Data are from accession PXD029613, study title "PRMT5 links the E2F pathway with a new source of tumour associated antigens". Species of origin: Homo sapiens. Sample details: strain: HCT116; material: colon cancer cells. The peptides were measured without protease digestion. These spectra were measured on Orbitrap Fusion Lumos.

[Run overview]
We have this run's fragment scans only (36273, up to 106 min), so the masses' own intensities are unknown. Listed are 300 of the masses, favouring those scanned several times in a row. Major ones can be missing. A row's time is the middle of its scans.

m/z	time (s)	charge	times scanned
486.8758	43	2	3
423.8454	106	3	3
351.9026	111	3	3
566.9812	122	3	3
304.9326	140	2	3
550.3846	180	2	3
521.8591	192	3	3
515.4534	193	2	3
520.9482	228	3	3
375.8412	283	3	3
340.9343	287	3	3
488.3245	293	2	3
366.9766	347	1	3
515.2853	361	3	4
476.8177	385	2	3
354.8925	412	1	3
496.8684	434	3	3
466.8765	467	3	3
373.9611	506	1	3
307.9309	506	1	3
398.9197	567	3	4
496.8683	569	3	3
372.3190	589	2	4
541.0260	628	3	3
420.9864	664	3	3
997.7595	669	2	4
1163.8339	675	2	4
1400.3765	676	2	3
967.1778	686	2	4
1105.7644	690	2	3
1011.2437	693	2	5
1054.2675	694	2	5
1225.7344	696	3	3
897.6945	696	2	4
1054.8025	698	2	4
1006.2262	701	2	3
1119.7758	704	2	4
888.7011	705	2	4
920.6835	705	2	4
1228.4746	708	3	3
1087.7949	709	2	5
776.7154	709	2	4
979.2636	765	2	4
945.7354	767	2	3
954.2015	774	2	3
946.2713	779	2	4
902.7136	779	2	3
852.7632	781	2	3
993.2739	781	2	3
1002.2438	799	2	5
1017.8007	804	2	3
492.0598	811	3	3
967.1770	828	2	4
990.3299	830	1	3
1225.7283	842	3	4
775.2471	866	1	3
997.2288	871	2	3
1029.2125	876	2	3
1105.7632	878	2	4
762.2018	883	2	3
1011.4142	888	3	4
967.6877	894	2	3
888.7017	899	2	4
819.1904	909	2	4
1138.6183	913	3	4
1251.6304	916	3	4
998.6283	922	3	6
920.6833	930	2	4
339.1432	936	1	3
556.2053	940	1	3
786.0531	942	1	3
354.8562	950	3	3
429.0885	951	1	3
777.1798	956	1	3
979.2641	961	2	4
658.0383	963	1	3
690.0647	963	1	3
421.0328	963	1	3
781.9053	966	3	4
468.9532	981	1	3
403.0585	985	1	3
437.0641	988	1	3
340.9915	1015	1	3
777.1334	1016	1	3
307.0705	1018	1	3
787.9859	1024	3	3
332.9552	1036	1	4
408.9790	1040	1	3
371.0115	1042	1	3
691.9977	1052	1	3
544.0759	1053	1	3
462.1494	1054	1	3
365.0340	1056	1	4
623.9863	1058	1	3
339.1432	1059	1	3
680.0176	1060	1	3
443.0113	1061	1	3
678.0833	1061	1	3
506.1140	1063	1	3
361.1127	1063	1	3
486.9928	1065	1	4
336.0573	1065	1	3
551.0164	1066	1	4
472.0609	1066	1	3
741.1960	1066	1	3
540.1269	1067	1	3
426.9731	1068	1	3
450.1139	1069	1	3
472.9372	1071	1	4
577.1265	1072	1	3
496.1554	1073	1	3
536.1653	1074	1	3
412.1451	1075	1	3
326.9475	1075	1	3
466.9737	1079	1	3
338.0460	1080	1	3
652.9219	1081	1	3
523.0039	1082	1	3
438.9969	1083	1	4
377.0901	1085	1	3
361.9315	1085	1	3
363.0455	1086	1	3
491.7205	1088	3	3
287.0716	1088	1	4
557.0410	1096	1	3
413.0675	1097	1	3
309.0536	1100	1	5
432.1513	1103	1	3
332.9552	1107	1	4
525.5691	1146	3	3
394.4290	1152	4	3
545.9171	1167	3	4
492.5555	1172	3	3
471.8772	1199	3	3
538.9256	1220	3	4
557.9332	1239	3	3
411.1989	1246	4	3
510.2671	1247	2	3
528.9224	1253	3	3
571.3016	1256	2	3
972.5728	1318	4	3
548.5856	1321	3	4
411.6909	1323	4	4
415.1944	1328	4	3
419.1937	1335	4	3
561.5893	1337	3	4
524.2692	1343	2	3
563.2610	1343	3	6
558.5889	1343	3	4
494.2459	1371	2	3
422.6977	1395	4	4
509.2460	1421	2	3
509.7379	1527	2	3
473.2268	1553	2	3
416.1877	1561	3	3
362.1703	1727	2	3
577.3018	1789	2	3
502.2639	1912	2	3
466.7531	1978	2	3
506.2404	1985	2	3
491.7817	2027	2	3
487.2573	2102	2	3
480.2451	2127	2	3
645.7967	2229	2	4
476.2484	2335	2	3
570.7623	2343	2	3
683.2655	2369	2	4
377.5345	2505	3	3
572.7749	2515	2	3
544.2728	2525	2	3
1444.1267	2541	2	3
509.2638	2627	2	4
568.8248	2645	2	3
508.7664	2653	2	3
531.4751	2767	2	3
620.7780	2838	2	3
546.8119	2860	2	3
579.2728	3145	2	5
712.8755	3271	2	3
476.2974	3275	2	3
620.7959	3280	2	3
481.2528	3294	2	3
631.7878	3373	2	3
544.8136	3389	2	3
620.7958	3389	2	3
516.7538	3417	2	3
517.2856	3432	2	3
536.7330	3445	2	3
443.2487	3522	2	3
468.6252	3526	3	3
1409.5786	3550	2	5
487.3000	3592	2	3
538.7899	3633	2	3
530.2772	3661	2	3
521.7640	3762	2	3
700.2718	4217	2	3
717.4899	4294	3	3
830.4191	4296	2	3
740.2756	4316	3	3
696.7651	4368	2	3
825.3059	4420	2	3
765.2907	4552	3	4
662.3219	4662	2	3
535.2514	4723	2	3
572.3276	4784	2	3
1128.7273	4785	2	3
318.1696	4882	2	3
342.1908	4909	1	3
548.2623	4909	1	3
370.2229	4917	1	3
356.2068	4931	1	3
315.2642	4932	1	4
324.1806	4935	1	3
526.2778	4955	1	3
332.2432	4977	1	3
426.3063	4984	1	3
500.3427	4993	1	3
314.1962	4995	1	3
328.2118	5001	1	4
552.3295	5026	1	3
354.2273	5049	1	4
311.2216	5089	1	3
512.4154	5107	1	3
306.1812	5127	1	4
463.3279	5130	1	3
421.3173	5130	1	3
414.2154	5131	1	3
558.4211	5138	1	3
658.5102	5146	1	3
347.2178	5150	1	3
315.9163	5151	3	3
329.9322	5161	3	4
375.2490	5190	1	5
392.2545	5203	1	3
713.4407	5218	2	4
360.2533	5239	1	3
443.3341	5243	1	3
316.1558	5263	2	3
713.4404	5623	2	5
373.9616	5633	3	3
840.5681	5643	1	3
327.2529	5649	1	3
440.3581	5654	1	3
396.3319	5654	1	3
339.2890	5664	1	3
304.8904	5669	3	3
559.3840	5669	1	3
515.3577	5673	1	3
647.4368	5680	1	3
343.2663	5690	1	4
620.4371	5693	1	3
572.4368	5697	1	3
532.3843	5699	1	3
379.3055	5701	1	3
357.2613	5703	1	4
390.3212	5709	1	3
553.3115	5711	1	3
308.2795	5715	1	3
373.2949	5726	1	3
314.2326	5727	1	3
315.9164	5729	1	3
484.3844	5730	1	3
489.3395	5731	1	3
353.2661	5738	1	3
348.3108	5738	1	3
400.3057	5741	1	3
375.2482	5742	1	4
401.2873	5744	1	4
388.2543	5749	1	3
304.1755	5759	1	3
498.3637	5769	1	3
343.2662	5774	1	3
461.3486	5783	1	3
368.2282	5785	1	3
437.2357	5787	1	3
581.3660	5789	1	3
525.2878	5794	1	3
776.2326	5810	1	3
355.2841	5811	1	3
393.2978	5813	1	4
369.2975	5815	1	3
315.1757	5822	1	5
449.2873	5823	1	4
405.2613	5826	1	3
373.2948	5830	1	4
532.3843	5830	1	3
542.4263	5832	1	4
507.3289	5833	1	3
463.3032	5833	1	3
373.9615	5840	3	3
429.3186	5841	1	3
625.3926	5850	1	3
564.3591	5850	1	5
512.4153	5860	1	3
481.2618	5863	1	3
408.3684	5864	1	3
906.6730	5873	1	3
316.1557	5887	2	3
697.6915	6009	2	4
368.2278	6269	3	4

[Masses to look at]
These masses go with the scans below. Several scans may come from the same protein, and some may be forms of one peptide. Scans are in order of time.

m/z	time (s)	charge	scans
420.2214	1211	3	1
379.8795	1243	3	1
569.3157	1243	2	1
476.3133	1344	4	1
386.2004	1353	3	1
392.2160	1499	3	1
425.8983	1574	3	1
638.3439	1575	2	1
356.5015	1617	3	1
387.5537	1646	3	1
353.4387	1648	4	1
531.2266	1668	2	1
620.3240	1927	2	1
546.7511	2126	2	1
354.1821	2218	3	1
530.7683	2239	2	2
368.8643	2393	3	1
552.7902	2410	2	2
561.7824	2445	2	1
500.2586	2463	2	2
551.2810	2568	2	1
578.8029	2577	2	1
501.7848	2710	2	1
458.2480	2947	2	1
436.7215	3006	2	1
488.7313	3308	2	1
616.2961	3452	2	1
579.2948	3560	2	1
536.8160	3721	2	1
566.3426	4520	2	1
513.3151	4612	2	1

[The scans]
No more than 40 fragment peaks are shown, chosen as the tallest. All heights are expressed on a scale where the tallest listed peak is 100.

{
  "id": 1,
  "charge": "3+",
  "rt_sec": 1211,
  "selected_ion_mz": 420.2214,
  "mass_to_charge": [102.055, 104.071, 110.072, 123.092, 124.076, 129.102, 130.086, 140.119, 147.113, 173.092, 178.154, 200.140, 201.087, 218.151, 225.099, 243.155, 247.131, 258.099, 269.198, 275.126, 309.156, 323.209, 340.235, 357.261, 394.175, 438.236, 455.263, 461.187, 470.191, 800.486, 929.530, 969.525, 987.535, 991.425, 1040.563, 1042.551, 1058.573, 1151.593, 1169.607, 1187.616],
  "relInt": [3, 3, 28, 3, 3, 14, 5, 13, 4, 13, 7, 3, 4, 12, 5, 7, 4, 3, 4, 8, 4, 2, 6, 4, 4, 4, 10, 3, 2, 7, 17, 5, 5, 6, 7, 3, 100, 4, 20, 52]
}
Interpreted peaks:
- y8, 987.535
- y9, 1058.573
- b2, 201.087
- b8, 969.525
- b10, 1169.607
- y9-H2O, 1040.563
- b10-H2O, 1151.593
- a1, 102.055
- a2, 173.092
Possible sequences:
  EAAERRQKEAA | likely
Protein: Small VCP/p97-interacting protein (SVIP, Q8NHG7), if the peptide is right

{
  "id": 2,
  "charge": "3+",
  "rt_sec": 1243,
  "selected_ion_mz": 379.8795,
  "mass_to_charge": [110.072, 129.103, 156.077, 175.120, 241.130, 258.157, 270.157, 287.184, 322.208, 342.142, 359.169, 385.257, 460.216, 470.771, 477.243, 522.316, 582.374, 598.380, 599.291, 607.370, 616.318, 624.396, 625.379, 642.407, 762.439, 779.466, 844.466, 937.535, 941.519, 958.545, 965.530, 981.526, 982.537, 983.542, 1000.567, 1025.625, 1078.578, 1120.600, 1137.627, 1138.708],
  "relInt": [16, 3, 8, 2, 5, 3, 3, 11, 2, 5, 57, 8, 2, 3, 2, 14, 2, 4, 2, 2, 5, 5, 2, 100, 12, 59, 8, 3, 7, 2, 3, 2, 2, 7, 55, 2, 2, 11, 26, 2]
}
Interpreted peaks:
- y1, 156.077
- y4, 522.316
- y6, 779.466
- y8, 981.526
- b3, 359.169
- b4, 460.216
- b5, 616.318
- y6-NH3, 762.439
- b3-NH3, 342.142
- b5-NH3, 599.291
- b8-NH3, 965.530
- parent, 1137.627
- imm(H), 110.072
- y8 iso1, 982.537
Possible sequences:
  RSDTRPLRH | confident
Protein: Mitochondrial fission regulator 1-like (MTFR1L, Q9H019)

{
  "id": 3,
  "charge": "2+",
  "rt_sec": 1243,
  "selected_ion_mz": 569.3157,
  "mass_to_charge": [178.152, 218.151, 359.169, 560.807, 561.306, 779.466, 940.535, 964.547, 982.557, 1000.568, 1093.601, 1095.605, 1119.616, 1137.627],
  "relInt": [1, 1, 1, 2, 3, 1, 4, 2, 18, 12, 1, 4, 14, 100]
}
Interpreted peaks:
- y6, 779.466
- b3, 359.169
- b8, 982.557
- b8-H2O, 964.547
- parent-NH3^2, 560.807
- parent, 1137.627
Possible sequences:
  RSDTRPLRH | probable
Protein: Mitochondrial fission regulator 1-like (MTFR1L, Q9H019)

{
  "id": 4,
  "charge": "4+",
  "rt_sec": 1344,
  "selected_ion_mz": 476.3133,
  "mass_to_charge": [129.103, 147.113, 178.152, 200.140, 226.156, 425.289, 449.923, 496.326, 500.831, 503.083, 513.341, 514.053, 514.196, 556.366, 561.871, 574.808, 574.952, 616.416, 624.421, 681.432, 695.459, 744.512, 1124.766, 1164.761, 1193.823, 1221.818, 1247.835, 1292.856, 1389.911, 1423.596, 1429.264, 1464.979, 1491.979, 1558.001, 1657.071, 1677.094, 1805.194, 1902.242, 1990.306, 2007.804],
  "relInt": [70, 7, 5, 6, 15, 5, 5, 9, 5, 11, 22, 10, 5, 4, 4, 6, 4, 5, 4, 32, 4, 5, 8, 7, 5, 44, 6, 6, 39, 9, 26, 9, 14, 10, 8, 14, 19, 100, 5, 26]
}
Interpreted peaks:
- y1, 147.113
- y5, 513.341
- y7, 681.432
- y12, 1164.761
- y13, 1292.856
- y15, 1491.979
- y17, 1677.094
- y18, 1805.194
- b2, 226.156
- b12, 1221.818
- b14, 1389.911
- b14^2, 695.459
- b15^3, 496.326
- b16, 1558.001
- b17, 1657.071
- y1-H2O, 129.103
- a12, 1193.823
- parent, 1902.242
- int. KA, 200.140
Possible sequences:
  PKGKKAKGKKVAPAPAVVK | probable
Protein: Large ribosomal subunit protein eL8 (RPL7A, P62424)

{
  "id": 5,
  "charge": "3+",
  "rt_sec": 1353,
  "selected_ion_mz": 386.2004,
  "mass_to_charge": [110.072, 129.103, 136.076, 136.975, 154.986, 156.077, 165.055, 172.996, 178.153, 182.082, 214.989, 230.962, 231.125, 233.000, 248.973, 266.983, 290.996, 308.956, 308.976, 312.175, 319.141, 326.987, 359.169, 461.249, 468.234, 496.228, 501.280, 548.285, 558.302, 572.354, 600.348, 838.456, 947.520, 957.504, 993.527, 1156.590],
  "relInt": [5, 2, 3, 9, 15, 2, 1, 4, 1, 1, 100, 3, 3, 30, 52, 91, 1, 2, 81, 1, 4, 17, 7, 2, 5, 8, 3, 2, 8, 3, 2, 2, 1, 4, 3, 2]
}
Interpreted peaks:
- y1, 182.082
- y2, 319.141
- y4, 548.285
- b3, 359.169
- b4, 496.228
- b7, 838.456
- b8-H2O, 957.504
- a4, 468.234
- parent, 1156.590
- imm(H), 110.072
- imm(Y), 136.076
Possible sequences:
  RSDHLTKHY | probable
Protein: Transcription factor Sp2 (SP2, Q02086)

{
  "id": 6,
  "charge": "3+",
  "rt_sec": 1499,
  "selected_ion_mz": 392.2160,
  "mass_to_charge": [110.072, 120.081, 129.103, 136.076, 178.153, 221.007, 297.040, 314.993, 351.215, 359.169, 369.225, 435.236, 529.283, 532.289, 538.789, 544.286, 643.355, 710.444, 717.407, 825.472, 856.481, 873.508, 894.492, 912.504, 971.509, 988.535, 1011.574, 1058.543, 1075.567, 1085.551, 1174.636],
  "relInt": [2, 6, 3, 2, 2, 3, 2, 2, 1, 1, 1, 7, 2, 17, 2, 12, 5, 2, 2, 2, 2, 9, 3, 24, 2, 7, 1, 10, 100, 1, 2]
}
Interpreted peaks:
- y3, 435.236
- y4, 532.289
- y6, 717.407
- y7, 873.508
- y8, 988.535
- y9, 1075.567
- b6, 643.355
- y7-NH3, 856.481
- y8-NH3, 971.509
- y9-NH3, 1058.543
- y9-H2O^2, 529.283
- parent, 1174.636
- int. PPR, 351.215
- int. SDR, 359.169
- imm(Y), 136.076
Possible sequences:
  VSDRGKPPRY | confident
Protein: Protocadherin-1 (PCDH1, Q08174)

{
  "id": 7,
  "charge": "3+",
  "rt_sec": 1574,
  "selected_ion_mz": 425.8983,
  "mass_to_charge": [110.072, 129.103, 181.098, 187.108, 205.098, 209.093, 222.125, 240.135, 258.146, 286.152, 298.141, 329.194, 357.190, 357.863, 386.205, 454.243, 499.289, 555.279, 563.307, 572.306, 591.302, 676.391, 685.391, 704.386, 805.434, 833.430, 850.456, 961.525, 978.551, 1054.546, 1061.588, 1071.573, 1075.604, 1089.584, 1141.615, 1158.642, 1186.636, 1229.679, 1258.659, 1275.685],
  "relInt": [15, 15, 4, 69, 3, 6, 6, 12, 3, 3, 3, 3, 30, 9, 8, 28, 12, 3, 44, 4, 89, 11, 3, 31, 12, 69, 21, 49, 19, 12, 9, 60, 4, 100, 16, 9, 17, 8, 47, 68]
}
Interpreted peaks:
- y2, 187.108
- y5, 572.306
- y6, 685.391
- b2, 286.152
- b3, 357.190
- b4, 454.243
- b5, 591.302
- b6, 704.386
- b7, 833.430
- b8, 961.525
- b9, 1089.584
- b10, 1186.636
- y3-NH3, 298.141
- y5-NH3, 555.279
- b9-H2O, 1071.573
- a3, 329.194
- a5, 563.307
- a6, 676.391
- a7, 805.434
- a9, 1061.588
- a10, 1158.642
- parent, 1275.685
- int. EK-H2O, 240.135
- int. EK, 258.146
- int. EKQ, 386.205
- int. LEKQ, 499.289
- imm(H), 110.072
Possible sequences:
  REAPHLEKQPA | confident
Protein: A-kinase-interacting protein 1 (AKIP1, Q9NQ31)

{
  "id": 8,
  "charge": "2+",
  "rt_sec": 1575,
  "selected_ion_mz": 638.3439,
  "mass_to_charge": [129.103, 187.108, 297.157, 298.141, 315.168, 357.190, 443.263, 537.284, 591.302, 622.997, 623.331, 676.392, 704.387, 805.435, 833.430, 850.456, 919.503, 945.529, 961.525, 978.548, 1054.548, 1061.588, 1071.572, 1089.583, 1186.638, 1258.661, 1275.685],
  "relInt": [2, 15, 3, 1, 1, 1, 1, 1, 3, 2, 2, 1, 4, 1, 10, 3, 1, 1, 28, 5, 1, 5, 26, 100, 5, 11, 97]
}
Same neutral mass as scan 7, in a different charge state and at about the same time. Shared peaks include scan 7's b3, b5, b6, b7, b8, b9, b10 and y2.
Interpreted peaks:
- y2, 187.108
- y3, 315.168
- y4, 443.263
- y8, 919.503
- b3, 357.190
- b5, 591.302
- b6, 704.387
- b7, 833.430
- b8, 961.525
- b9, 1089.583
- b10, 1186.638
- y3-H2O, 297.157
- y3-NH3, 298.141
- b9-H2O, 1071.572
- a6, 676.392
- a7, 805.435
- a9, 1061.588
- parent, 1275.685
Possible sequences:
  REAPHLEKQPA | confident
Protein: A-kinase-interacting protein 1 (AKIP1, Q9NQ31)

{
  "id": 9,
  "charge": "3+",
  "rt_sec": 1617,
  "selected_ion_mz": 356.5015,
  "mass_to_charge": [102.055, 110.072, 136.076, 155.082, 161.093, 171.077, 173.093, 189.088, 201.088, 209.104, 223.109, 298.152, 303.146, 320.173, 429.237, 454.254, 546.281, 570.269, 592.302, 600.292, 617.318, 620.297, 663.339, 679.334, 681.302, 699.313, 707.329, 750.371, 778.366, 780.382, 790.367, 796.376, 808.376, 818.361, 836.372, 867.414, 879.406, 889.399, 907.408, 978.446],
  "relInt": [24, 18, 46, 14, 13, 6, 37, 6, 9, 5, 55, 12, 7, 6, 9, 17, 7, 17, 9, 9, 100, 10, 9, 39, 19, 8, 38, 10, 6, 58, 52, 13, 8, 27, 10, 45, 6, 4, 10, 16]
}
Interpreted peaks:
- y2, 161.093
- y3, 298.152
- y4, 454.254
- y5, 617.318
- y6, 780.382
- y7, 867.414
- b2, 201.088
- b7, 907.408
- b8, 978.446
- y5-NH3, 600.292
- b7-H2O, 889.399
- a2, 173.093
- int. HA, 209.104
- int. YR, 320.173
- int. SYYR, 570.269
- int. YYRH, 620.297
- imm(E), 102.055
- imm(H), 110.072
- imm(Y), 136.076
Possible sequences:
  AESYYRHAA | confident
Protein: Nonsense-mediated mRNA decay factor SMG7 (SMG7, Q92540)

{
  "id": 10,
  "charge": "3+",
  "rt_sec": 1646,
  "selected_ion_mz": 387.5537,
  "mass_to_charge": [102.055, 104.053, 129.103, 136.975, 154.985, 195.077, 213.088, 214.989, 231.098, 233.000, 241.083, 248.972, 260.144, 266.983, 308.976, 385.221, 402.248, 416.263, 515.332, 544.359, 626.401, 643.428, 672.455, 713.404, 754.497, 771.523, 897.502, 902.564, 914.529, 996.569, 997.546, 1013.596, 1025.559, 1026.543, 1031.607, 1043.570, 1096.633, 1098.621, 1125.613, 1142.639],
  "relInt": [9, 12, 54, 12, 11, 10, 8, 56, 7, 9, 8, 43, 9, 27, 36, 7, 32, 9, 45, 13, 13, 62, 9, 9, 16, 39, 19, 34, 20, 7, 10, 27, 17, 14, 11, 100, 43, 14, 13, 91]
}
Interpreted peaks:
- y3, 402.248
- y4, 515.332
- y5, 643.428
- y6, 771.523
- y7, 902.564
- y8, 1031.607
- b8, 1043.570
- y3-NH3, 385.221
- y5-NH3, 626.401
- y6-NH3, 754.497
- y8-H2O, 1013.596
- b2-H2O, 241.083
- b7-H2O, 897.502
- b8-H2O, 1025.559
- b8-NH3, 1026.543
- a1, 102.055
- a2, 231.098
- int. MK, 260.144
- imm(M), 104.053
Possible sequences:
  EEMKKIRQV | confident
Protein: CCR4-NOT transcription complex subunit 7 (CNOT7, Q9UIV1)

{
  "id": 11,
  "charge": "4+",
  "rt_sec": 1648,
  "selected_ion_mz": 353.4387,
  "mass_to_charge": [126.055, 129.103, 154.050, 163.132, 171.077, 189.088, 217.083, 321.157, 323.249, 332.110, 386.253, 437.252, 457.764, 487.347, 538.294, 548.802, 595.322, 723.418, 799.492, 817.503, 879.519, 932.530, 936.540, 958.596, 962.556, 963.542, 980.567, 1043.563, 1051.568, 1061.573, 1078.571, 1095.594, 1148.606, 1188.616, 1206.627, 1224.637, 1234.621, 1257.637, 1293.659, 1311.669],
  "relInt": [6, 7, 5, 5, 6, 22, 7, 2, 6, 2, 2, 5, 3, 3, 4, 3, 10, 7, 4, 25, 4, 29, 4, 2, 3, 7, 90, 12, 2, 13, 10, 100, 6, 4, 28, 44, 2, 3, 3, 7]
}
Interpreted peaks:
- y3, 437.252
- y5, 595.322
- y6, 723.418
- y7, 879.519
- y8, 980.567
- y9, 1095.594
- y10, 1224.637
- y11, 1311.669
- y2-NH3, 321.157
- y8-H2O, 962.556
- y8-NH3, 963.542
- y9-NH3, 1078.571
- y10-H2O, 1206.627
- y11-H2O, 1293.659
- int. SE-CO, 189.088
- int. SE, 217.083
- int. SED, 332.110
- int. TRK, 386.253
Possible sequences:
  VSEDTRKGTVRY | confident
Protein: Nuclear protein localization protein 4 homolog (NPLOC4, Q8TAT6)

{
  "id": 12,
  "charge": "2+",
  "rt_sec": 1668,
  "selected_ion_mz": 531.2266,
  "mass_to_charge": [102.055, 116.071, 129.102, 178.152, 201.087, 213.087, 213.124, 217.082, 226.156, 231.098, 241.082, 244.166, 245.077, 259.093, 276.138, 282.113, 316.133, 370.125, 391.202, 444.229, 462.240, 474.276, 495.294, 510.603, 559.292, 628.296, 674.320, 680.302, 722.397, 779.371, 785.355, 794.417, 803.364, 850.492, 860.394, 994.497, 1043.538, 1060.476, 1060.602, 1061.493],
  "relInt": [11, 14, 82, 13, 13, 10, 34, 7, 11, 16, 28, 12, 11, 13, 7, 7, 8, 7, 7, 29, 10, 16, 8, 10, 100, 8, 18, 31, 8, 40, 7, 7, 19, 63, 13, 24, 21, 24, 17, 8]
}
Interpreted peaks:
- y1, 116.071
- y2, 244.166
- y3, 391.202
- y4, 462.240
- y5, 559.292
- y6, 674.320
- y7, 803.364
- b2, 259.093
- y2-H2O, 226.156
- y4-H2O, 444.229
- y5-CH4SO, 495.294
- y7-H2O, 785.355
- b2-H2O, 241.082
- b3-H2O, 370.125
- a1, 102.055
- a2, 231.098
- int. PAM(+15.99), 316.133
Possible sequences:
  EEEDPAM(+15.99)KP | confident
Protein: Tight junction protein 1 (TJP1, Q07157)

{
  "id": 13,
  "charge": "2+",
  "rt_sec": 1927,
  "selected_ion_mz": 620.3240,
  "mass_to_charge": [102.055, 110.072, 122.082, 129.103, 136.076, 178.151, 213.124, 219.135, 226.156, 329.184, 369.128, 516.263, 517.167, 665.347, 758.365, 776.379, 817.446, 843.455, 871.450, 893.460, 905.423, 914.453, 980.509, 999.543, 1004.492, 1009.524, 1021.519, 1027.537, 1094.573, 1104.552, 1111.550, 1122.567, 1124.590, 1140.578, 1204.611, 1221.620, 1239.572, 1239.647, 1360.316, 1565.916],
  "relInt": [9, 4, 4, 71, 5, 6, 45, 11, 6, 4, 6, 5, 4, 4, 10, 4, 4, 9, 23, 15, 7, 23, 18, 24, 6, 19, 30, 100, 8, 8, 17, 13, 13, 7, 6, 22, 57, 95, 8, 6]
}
Interpreted peaks:
- y2, 219.135
- y7, 817.446
- y8, 980.509
- y9, 1111.550
- b5, 665.347
- b7, 893.460
- b8, 1021.519
- b9, 1122.567
- y3-H2O, 329.184
- b6-H2O, 776.379
- b8-NH3, 1004.492
- b9-H2O, 1104.552
- a9, 1094.573
- parent, 1239.647
- imm(E), 102.055
- imm(Y), 136.076
Possible sequences:
  KMYNKEVQTV | confident
Protein: Lysine-specific demethylase 9 (RSBN1, Q5VWQ0)

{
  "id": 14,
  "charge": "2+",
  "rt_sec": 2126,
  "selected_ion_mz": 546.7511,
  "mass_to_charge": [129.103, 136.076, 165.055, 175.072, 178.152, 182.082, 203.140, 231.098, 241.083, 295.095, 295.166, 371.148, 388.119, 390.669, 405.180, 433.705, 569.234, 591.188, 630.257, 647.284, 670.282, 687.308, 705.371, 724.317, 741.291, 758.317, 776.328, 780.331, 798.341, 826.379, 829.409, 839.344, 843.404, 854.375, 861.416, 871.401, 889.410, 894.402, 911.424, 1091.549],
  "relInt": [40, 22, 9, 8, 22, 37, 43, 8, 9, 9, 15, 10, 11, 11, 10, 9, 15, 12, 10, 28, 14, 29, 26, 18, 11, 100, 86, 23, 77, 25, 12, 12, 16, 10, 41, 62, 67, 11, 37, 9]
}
Interpreted peaks:
- y1, 182.082
- y2, 295.166
- b2, 175.072
- b5, 569.234
- b6, 670.282
- b7, 798.341
- b8, 911.424
- b7-H2O, 780.331
- b7-H2O^2, 390.669
- b8-NH3, 894.402
- imm(Y), 136.076
Possible sequences:
  SSEHQTQLY | probable
Protein: Carbohydrate sulfotransferase 11 (CHST11, Q9NPF2)

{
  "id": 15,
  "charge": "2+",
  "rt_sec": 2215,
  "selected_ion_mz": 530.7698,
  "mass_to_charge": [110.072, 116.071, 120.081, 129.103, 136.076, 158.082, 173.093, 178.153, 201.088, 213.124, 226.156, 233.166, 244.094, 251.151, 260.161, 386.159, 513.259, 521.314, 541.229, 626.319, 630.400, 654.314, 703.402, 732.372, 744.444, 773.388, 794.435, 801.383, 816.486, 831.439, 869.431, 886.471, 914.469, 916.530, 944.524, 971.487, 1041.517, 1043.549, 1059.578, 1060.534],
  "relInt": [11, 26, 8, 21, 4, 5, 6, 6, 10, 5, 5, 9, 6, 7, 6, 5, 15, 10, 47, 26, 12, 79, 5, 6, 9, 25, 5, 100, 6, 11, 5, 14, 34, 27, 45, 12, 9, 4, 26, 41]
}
Interpreted peaks:
- y3, 260.161
- y7, 794.435
- b4, 541.229
- b5, 654.314
- b6, 801.383
- b7, 914.469
- b8, 971.487
- b3-H2O, 386.159
- a5, 626.319
- a6, 773.388
- a7, 886.471
- parent, 1060.534
- int. HI, 251.151
- imm(H), 110.072
- imm(F), 120.081
Possible sequences:
  HEHHIFLGA | confident
Protein: Hepatocyte growth factor receptor (MET, P08581)

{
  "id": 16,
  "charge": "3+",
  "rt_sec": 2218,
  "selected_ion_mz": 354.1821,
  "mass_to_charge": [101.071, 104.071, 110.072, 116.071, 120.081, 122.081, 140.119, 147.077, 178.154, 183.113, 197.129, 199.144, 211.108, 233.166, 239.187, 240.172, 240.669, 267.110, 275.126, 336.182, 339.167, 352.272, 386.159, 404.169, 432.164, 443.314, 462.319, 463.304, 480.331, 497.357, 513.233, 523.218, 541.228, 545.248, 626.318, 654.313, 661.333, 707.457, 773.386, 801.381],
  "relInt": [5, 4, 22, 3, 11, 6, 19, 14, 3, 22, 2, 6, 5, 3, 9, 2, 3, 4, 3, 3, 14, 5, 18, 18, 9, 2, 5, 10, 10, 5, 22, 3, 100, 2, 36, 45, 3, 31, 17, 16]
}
The same neutral mass as scan 15, in a different charge state and at about the same time. The peaks in common include that scan's b4, b5 and b6.
Interpreted peaks:
- y2, 147.077
- b2, 267.110
- b3, 404.169
- b4, 541.228
- b5, 654.313
- b6, 801.381
- b3-H2O, 386.159
- b4-H2O, 523.218
- a4, 513.233
- a5, 626.318
- a6, 773.386
- int. HH, 275.126
- imm(H), 110.072
- imm(F), 120.081
Possible sequences:
  HEHHIFLGA | confident
Protein: Hepatocyte growth factor receptor (MET, P08581)

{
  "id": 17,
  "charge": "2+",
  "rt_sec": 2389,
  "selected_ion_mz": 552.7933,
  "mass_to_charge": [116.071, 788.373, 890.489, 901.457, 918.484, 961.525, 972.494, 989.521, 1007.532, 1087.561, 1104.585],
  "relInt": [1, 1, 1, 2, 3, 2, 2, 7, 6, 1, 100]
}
Interpreted peaks:
- y1, 116.071
- b7, 918.484
- b8, 989.521
- b6-NH3, 788.373
- b7-NH3, 901.457
- b8-NH3, 972.494
- a7, 890.489
- a8, 961.525
- parent, 1104.585
Possible sequences:
  RERESFLAP | probable
Protein: Desmoglein-2 (DSG2, Q14126)

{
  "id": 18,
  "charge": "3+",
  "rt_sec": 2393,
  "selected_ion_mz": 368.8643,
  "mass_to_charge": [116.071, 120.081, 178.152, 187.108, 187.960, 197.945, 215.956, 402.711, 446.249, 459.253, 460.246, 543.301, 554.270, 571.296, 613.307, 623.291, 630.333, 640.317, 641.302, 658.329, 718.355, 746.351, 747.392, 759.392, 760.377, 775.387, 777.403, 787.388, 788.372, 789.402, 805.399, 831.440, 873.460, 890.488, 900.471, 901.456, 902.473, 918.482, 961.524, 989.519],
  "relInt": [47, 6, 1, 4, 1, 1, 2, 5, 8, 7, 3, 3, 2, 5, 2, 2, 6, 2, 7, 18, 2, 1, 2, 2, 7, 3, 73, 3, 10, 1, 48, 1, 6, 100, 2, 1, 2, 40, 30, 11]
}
The same neutral mass as scan 17, in a different charge state and at about the same time. Shared peaks include scan 17's b7, b8 and y1.
Interpreted peaks:
- y1, 116.071
- y2, 187.108
- b4, 571.296
- b5, 658.329
- b6, 805.399
- b7, 918.482
- b8, 989.519
- b4-NH3, 554.270
- b5-H2O, 640.317
- b5-NH3, 641.302
- b6-H2O, 787.388
- b6-NH3, 788.372
- b7-H2O, 900.471
- b7-NH3, 901.456
- a4, 543.301
- a5, 630.333
- a6, 777.403
- a7, 890.488
- a8, 961.524
- imm(F), 120.081
Possible sequences:
  RERESFLAP | confident
Protein: Desmoglein-2 (DSG2, Q14126)

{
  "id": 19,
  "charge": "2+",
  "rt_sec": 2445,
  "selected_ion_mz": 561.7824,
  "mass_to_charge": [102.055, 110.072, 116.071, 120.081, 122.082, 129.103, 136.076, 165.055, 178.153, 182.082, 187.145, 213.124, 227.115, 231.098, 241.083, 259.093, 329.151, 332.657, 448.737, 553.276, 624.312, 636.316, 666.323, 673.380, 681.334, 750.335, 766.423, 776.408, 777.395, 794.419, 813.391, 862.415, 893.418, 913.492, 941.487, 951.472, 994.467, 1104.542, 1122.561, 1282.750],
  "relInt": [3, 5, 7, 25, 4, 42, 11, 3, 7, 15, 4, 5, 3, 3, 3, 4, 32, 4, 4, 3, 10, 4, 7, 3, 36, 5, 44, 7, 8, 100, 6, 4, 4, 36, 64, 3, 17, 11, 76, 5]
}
Interpreted peaks:
- y1, 182.082
- y2, 329.151
- y5, 636.316
- y7, 893.418
- y8, 994.467
- b5, 624.312
- b6, 681.334
- b7, 794.419
- b8, 941.487
- b2-NH3, 213.124
- b6-NH3^2, 332.657
- b7-H2O, 776.408
- b7-NH3, 777.395
- a7, 766.423
- a8, 913.492
- parent-NH3^2, 553.276
- parent, 1122.561
- imm(E), 102.055
- imm(H), 110.072
- imm(F), 120.081
- imm(Y), 136.076
Possible sequences:
  KTQEHGLFY | confident
Protein: Angiomotin-like protein 1 (AMOTL1, Q8IY63)

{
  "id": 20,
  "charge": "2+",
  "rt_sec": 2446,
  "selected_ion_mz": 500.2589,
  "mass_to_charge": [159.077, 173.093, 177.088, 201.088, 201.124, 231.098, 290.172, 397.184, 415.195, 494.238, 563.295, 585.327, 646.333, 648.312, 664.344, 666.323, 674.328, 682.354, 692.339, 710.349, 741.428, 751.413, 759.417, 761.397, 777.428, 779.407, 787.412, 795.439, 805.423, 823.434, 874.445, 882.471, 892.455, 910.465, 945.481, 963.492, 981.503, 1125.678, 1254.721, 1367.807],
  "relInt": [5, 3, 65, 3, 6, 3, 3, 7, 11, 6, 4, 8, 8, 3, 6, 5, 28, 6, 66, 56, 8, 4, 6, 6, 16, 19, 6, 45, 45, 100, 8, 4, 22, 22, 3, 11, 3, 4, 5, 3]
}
Interpreted peaks:
- y2, 177.088
- y3, 290.172
- y6, 585.327
- y7, 741.428
- b3, 415.195
- b6, 710.349
- b7, 823.434
- b8, 910.465
- y2-H2O, 159.077
- b3-H2O, 397.184
- b4-H2O, 494.238
- b6-H2O, 692.339
- b7-H2O, 805.423
- b8-H2O, 892.455
- a2, 231.098
- a6, 682.354
- a7, 795.439
- a8, 882.471
- int. LS, 201.124
Possible sequences:
  EERPPTLSA | confident
Protein: A-kinase-interacting protein 1 (AKIP1, Q9NQ31)

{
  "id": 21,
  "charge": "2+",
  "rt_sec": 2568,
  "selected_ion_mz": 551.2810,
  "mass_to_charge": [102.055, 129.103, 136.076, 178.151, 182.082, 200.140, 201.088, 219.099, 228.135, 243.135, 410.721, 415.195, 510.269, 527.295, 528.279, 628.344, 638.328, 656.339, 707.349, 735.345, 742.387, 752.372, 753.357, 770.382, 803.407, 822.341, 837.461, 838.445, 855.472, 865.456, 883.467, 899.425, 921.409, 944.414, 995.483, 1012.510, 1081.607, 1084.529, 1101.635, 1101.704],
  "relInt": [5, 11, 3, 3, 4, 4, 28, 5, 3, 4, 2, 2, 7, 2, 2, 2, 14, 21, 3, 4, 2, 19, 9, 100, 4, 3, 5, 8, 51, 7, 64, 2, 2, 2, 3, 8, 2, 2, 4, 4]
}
Interpreted peaks:
- y2, 219.099
- b3, 415.195
- b4, 528.279
- b5, 656.339
- b6, 770.382
- b7, 883.467
- b8, 1012.510
- y2-H2O, 201.088
- b4-H2O, 510.269
- b5-H2O, 638.328
- b6-H2O, 752.372
- b6-NH3, 753.357
- b7-H2O, 865.456
- b8-NH3, 995.483
- a1, 102.055
- a5, 628.344
- a6, 742.387
- a7, 855.472
- int. NI-CO, 200.140
- int. NI, 228.135
- int. IE, 243.135
- int. ERLQ, 527.295
Possible sequences:
  EERLQNIEA | confident
Protein: MAP3K12-binding inhibitory protein 1 (MBIP, Q9NS73)

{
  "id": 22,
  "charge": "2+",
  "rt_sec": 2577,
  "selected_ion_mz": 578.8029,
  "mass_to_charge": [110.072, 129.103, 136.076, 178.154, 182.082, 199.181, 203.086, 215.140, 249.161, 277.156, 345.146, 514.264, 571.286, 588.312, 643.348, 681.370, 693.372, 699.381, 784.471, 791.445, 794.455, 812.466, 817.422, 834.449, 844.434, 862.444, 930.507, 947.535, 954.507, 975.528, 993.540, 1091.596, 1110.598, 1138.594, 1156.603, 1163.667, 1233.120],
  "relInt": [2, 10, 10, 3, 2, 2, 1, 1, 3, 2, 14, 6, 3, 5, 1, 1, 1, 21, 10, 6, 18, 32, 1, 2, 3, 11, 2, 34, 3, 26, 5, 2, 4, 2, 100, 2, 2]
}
Interpreted peaks:
- y1, 182.082
- y2, 345.146
- y5, 643.348
- b4, 514.264
- b5, 571.286
- b6, 699.381
- b7, 812.466
- b8, 975.528
- b6-H2O, 681.370
- b7-H2O, 794.455
- a7, 784.471
- a8, 947.535
- parent, 1156.603
- imm(Y), 136.076
Possible sequences:
  RIEDGKLYY | confident
Protein: Sin3 histone deacetylase corepressor complex component SDS3 (SUDS3, Q9H7L9)

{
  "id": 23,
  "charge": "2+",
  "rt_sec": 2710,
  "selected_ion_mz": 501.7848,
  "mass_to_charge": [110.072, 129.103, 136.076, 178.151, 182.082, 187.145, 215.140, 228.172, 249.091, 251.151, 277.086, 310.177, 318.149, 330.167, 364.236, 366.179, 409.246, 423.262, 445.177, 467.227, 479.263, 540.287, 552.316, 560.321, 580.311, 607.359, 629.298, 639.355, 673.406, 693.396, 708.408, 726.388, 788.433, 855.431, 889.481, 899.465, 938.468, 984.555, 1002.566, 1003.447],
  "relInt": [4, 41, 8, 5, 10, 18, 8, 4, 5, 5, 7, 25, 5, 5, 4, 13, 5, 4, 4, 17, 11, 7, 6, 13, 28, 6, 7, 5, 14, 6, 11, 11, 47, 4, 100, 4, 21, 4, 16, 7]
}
Interpreted peaks:
- y1, 182.082
- y2, 310.177
- y3, 423.262
- y4, 560.321
- y5, 673.406
- y6, 788.433
- y7, 889.481
- b2, 215.140
- b3, 330.167
- b5, 580.311
- b6, 693.396
- a2, 187.145
- a5, 552.316
- parent, 1002.566
- int. IH, 251.151
- int. IHI, 364.236
- int. DIH, 366.179
- int. TDIH, 467.227
- int. DIHI, 479.263
- imm(H), 110.072
- imm(Y), 136.076
Possible sequences:
  ITDIHIKY | confident
Protein: Intermembrane lipid transfer protein VPS13C (VPS13C, Q709C8)
Apparently also in the isolation window: M(+15.99)ESVMVKY [z=2] - b2 277.086, y3 409.246, y4 540.287, y5 639.355, y6 726.388, y7 855.431

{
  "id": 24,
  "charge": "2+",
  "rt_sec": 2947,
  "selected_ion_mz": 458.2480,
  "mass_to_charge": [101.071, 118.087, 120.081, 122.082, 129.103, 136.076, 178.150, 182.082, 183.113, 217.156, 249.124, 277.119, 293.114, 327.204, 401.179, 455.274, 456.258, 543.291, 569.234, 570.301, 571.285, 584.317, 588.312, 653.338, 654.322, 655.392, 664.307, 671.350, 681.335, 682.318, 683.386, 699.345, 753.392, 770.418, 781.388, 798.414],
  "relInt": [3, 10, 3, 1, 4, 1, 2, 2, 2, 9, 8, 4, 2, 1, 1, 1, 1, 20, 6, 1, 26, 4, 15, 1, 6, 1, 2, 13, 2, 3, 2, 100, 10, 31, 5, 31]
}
Interpreted peaks:
- y1, 118.087
- y2, 217.156
- b3, 401.179
- b5, 571.285
- b6, 699.345
- b7, 798.414
- y3-H2O, 327.204
- b6-H2O, 681.335
- b6-NH3, 682.318
- b7-NH3, 781.388
- a5, 543.291
- a6, 671.350
- a7, 770.418
- int. RGIQ, 455.274
- int. ERGI, 456.258
- imm(Q), 101.071
Possible sequences:
  DERGIQVV | confident
Protein: Replication factor C subunit 4 (RFC4, P35249)

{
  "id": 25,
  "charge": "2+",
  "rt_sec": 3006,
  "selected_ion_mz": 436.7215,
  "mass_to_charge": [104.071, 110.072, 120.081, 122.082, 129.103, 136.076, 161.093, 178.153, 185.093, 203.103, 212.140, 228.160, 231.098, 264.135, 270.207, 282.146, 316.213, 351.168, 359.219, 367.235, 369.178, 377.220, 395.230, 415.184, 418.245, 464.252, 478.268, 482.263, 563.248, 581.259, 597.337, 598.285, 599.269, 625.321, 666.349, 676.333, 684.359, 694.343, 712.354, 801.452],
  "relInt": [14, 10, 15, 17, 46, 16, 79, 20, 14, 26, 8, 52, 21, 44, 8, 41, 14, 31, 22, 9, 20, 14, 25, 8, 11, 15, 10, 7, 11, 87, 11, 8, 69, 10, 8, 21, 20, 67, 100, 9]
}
Interpreted peaks:
- y2, 161.093
- b2, 231.098
- b4, 415.184
- b6, 599.269
- b7, 712.354
- b6-H2O, 581.259
- b7-H2O, 694.343
- a2, 203.103
- a7, 684.359
- int. SP, 185.093
- int. SPP-H2O, 264.135
- int. SPP, 282.146
- int. SPPS, 369.178
- int. PPSL, 395.230
Possible sequences:
  TESPPSLAA | confident
Protein: Exonuclease mut-7 homolog (EXD3, Q8N9H8)

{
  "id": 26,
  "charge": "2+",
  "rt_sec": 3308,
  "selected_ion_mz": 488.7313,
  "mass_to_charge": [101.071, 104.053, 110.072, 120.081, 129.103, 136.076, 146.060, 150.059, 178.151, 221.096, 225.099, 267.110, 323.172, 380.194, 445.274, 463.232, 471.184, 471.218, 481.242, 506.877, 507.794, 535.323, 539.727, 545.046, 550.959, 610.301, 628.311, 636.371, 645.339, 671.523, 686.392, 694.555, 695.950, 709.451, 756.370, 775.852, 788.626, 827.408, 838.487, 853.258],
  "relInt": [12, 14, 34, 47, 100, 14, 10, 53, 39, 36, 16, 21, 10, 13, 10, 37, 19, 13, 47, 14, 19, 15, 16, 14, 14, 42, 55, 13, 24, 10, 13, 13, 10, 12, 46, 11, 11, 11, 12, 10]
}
Interpreted peaks:
- y1, 150.059
- y2, 221.096
- b2, 267.110
- b3, 380.194
- b4, 481.242
- b5, 628.311
- b6, 756.370
- b7, 827.408
- b4-H2O, 463.232
- b5-H2O, 610.301
- imm(Q), 101.071
- imm(M), 104.053
- imm(H), 110.072
- imm(F), 120.081
Possible sequences:
  HELTFQAM | probable
Protein: Syntaxin-binding protein 2 (STXBP2, Q15833) (or a close relative)

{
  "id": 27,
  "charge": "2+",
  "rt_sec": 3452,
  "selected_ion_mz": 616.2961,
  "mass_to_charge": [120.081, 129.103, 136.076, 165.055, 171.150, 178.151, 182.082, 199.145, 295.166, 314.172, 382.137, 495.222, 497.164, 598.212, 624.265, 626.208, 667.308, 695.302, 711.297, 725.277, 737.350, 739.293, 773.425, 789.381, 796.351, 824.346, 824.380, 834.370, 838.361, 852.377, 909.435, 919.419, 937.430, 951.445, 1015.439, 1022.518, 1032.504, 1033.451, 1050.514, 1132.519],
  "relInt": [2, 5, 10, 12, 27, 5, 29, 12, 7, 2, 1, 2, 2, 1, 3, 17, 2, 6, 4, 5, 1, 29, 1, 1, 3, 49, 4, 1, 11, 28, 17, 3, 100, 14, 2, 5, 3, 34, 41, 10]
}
Interpreted peaks:
- y1, 182.082
- y2, 295.166
- y6, 789.381
- y8, 1033.451
- y9, 1132.519
- b2, 199.145
- b3, 314.172
- b6, 695.302
- b7, 824.346
- b8, 937.430
- b9, 1050.514
- y8-H2O, 1015.439
- b8-H2O, 919.419
- b9-H2O, 1032.504
- a2, 171.150
- a6, 667.308
- a7, 796.351
- a8, 909.435
- a9, 1022.518
- int. EDH, 382.137
- int. DHEL, 495.222
- int. DEDH, 497.164
- imm(Y), 136.076
Possible sequences:
  VVDEDHELIY | confident
Protein: Carbohydrate sulfotransferase 11 (CHST11, Q9NPF2)

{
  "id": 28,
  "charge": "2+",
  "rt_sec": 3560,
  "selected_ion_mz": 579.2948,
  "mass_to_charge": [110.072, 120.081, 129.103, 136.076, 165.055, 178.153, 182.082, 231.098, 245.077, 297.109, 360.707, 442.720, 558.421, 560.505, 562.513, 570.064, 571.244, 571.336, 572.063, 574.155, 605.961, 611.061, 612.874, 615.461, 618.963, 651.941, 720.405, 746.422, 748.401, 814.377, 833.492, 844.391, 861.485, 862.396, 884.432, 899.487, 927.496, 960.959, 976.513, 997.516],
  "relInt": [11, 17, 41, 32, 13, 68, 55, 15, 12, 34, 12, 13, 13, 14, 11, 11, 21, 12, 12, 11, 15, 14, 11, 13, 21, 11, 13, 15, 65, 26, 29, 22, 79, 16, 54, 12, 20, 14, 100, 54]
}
Interpreted peaks:
- y1, 182.082
- y2, 297.109
- y7, 927.496
- b2, 231.098
- b6, 748.401
- b7, 861.485
- b8, 976.513
- a6, 720.405
- a7, 833.492
- imm(Y), 136.076
Possible sequences:
  TEVRYVIDY | confident
Protein: Holocytochrome c-type synthase (HCCS, P53701)

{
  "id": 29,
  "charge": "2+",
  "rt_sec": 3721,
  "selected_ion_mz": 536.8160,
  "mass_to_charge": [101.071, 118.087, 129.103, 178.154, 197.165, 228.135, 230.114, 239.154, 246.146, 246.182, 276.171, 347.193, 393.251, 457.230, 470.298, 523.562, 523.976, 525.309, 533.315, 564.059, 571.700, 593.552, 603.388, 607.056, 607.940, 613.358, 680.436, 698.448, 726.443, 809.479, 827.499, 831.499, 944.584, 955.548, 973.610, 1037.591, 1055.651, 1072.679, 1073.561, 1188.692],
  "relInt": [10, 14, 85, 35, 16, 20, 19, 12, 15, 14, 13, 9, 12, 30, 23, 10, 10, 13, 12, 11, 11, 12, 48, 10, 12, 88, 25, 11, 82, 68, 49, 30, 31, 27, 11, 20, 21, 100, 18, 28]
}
Interpreted peaks:
- y1, 118.087
- y2, 246.146
- y3, 347.193
- b5, 613.358
- b6, 726.443
- b8, 955.548
- y2-H2O, 228.135
- b7-H2O, 809.479
- a6, 698.448
- imm(Q), 101.071
Possible sequences:
  EELKLLTQV | likely

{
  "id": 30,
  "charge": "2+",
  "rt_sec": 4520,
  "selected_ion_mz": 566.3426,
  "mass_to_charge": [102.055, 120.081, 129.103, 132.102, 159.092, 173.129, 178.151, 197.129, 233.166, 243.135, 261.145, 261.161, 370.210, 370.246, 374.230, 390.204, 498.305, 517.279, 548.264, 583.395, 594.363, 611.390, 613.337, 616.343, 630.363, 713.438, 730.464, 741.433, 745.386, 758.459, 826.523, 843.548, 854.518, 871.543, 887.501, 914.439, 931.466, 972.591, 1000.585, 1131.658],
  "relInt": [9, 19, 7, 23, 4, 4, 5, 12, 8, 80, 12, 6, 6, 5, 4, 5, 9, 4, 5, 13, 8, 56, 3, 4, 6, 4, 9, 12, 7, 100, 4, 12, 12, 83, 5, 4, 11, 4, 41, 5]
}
Interpreted peaks:
- y1, 132.102
- y2, 261.145
- y3, 374.230
- b3, 370.246
- b4, 498.305
- b5, 611.390
- b6, 758.459
- b7, 871.543
- b8, 1000.585
- y2-H2O, 243.135
- b5-NH3, 594.363
- b6-NH3, 741.433
- b7-NH3, 854.518
- a5, 583.395
- a6, 730.464
- a7, 843.548
- a8, 972.591
- int. IF-CO, 233.166
- int. IF, 261.161
- int. LQQ, 370.210
- int. FIE, 390.204
- int. QQIF, 517.279
- imm(E), 102.055
- imm(F), 120.081
Possible sequences:
  KLQQIFIEL | possible
  KLQQLFIEL | possible
Protein: Unconventional myosin-Ib (MYO1B, O43795) (or a close relative)

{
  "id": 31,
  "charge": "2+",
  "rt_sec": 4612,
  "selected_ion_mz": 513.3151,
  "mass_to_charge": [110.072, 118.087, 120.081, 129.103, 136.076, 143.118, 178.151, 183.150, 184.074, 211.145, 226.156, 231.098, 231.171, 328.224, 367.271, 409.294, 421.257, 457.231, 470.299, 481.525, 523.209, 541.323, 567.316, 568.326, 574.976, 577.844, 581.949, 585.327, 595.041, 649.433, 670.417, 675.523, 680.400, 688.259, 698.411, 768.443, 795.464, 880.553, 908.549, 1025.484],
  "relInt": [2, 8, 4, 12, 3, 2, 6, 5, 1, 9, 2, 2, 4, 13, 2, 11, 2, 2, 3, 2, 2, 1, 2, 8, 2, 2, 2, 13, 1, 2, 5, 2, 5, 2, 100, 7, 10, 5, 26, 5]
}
Interpreted peaks:
- y1, 118.087
- y2, 231.171
- y3, 328.224
- b4, 470.299
- b5, 585.327
- b6, 698.411
- b7, 795.464
- b8, 908.549
- b5-H2O, 567.316
- b6-H2O, 680.400
- a6, 670.417
- a8, 880.553
- int. IP-CO, 183.150
- int. IP, 211.145
- int. LEVD, 457.231
Possible sequences:
  KLEVDIPLV | confident
Protein: Eukaryotic translation initiation factor 4 gamma 2 (EIF4G2, P78344)

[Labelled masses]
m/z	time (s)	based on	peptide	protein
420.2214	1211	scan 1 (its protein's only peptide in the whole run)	EAAERRQKEAA (uncertain)	SVIP, if the peptide is right (rests on one peptide)
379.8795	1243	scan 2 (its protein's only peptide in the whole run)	RSDTRPLRH	MTFR1L (rests on one peptide)
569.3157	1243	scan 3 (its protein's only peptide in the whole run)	RSDTRPLRH	MTFR1L (rests on one peptide)
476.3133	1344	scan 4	PKGKKAKGKKVAPAPAVVK	RPL7A
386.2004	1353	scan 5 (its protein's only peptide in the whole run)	RSDHLTKHY	SP2 (rests on one peptide)
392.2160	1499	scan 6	VSDRGKPPRY	PCDH1
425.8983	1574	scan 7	REAPHLEKQPA	AKIP1
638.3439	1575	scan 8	REAPHLEKQPA	AKIP1
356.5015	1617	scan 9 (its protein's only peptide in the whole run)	AESYYRHAA	SMG7 (rests on one peptide)
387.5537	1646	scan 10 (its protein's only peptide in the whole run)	EEMKKIRQV	CNOT7 (rests on one peptide)
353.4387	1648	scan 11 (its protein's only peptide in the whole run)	VSEDTRKGTVRY	NPLOC4 (rests on one peptide)
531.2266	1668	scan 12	EEEDPAM(+15.99)KP	TJP1
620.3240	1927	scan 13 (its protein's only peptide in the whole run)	KMYNKEVQTV	RSBN1 (rests on one peptide)
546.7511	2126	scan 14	SSEHQTQLY	CHST11
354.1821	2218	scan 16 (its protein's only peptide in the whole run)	HEHHIFLGA	MET (rests on one peptide)
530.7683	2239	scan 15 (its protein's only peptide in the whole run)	HEHHIFLGA	MET (rests on one peptide)
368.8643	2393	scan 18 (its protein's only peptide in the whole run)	RERESFLAP	DSG2 (rests on one peptide)
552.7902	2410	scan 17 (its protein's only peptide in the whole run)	RERESFLAP	DSG2 (rests on one peptide)
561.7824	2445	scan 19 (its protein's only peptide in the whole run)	KTQEHGLFY	AMOTL1 (rests on one peptide)
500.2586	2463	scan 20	EERPPTLSA	AKIP1
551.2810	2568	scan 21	EERLQNIEA	MBIP
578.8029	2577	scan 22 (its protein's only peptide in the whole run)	RIEDGKLYY	SUDS3 (rests on one peptide)
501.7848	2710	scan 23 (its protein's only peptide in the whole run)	ITDIHIKY	VPS13C (rests on one peptide)
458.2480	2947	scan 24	DERGIQVV	RFC4
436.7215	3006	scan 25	TESPPSLAA	EXD3
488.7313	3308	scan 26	HELTFQAM	STXBP2 (or a close relative)
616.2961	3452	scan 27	VVDEDHELIY	CHST11
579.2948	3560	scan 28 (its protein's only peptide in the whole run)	TEVRYVIDY	HCCS (rests on one peptide)
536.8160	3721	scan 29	EELKLLTQV (uncertain)	-
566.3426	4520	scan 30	KLQQIFIEL (I or L uncertain)	MYO1B (or a close relative)
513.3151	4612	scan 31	KLEVDIPLV	EIF4G2

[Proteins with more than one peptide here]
- Scans 7, 8 and 20: 2 peptides of A-kinase-interacting protein 1 (AKIP1, Q9NQ31). These scans cover residues 54-64 and 76-84 of its 210 residues.
- Scans 14 and 27: 2 peptides of Carbohydrate sulfotransferase 11 (CHST11, Q9NPF2). These scans cover residues 111-120 and 323-331 of its 352 residues.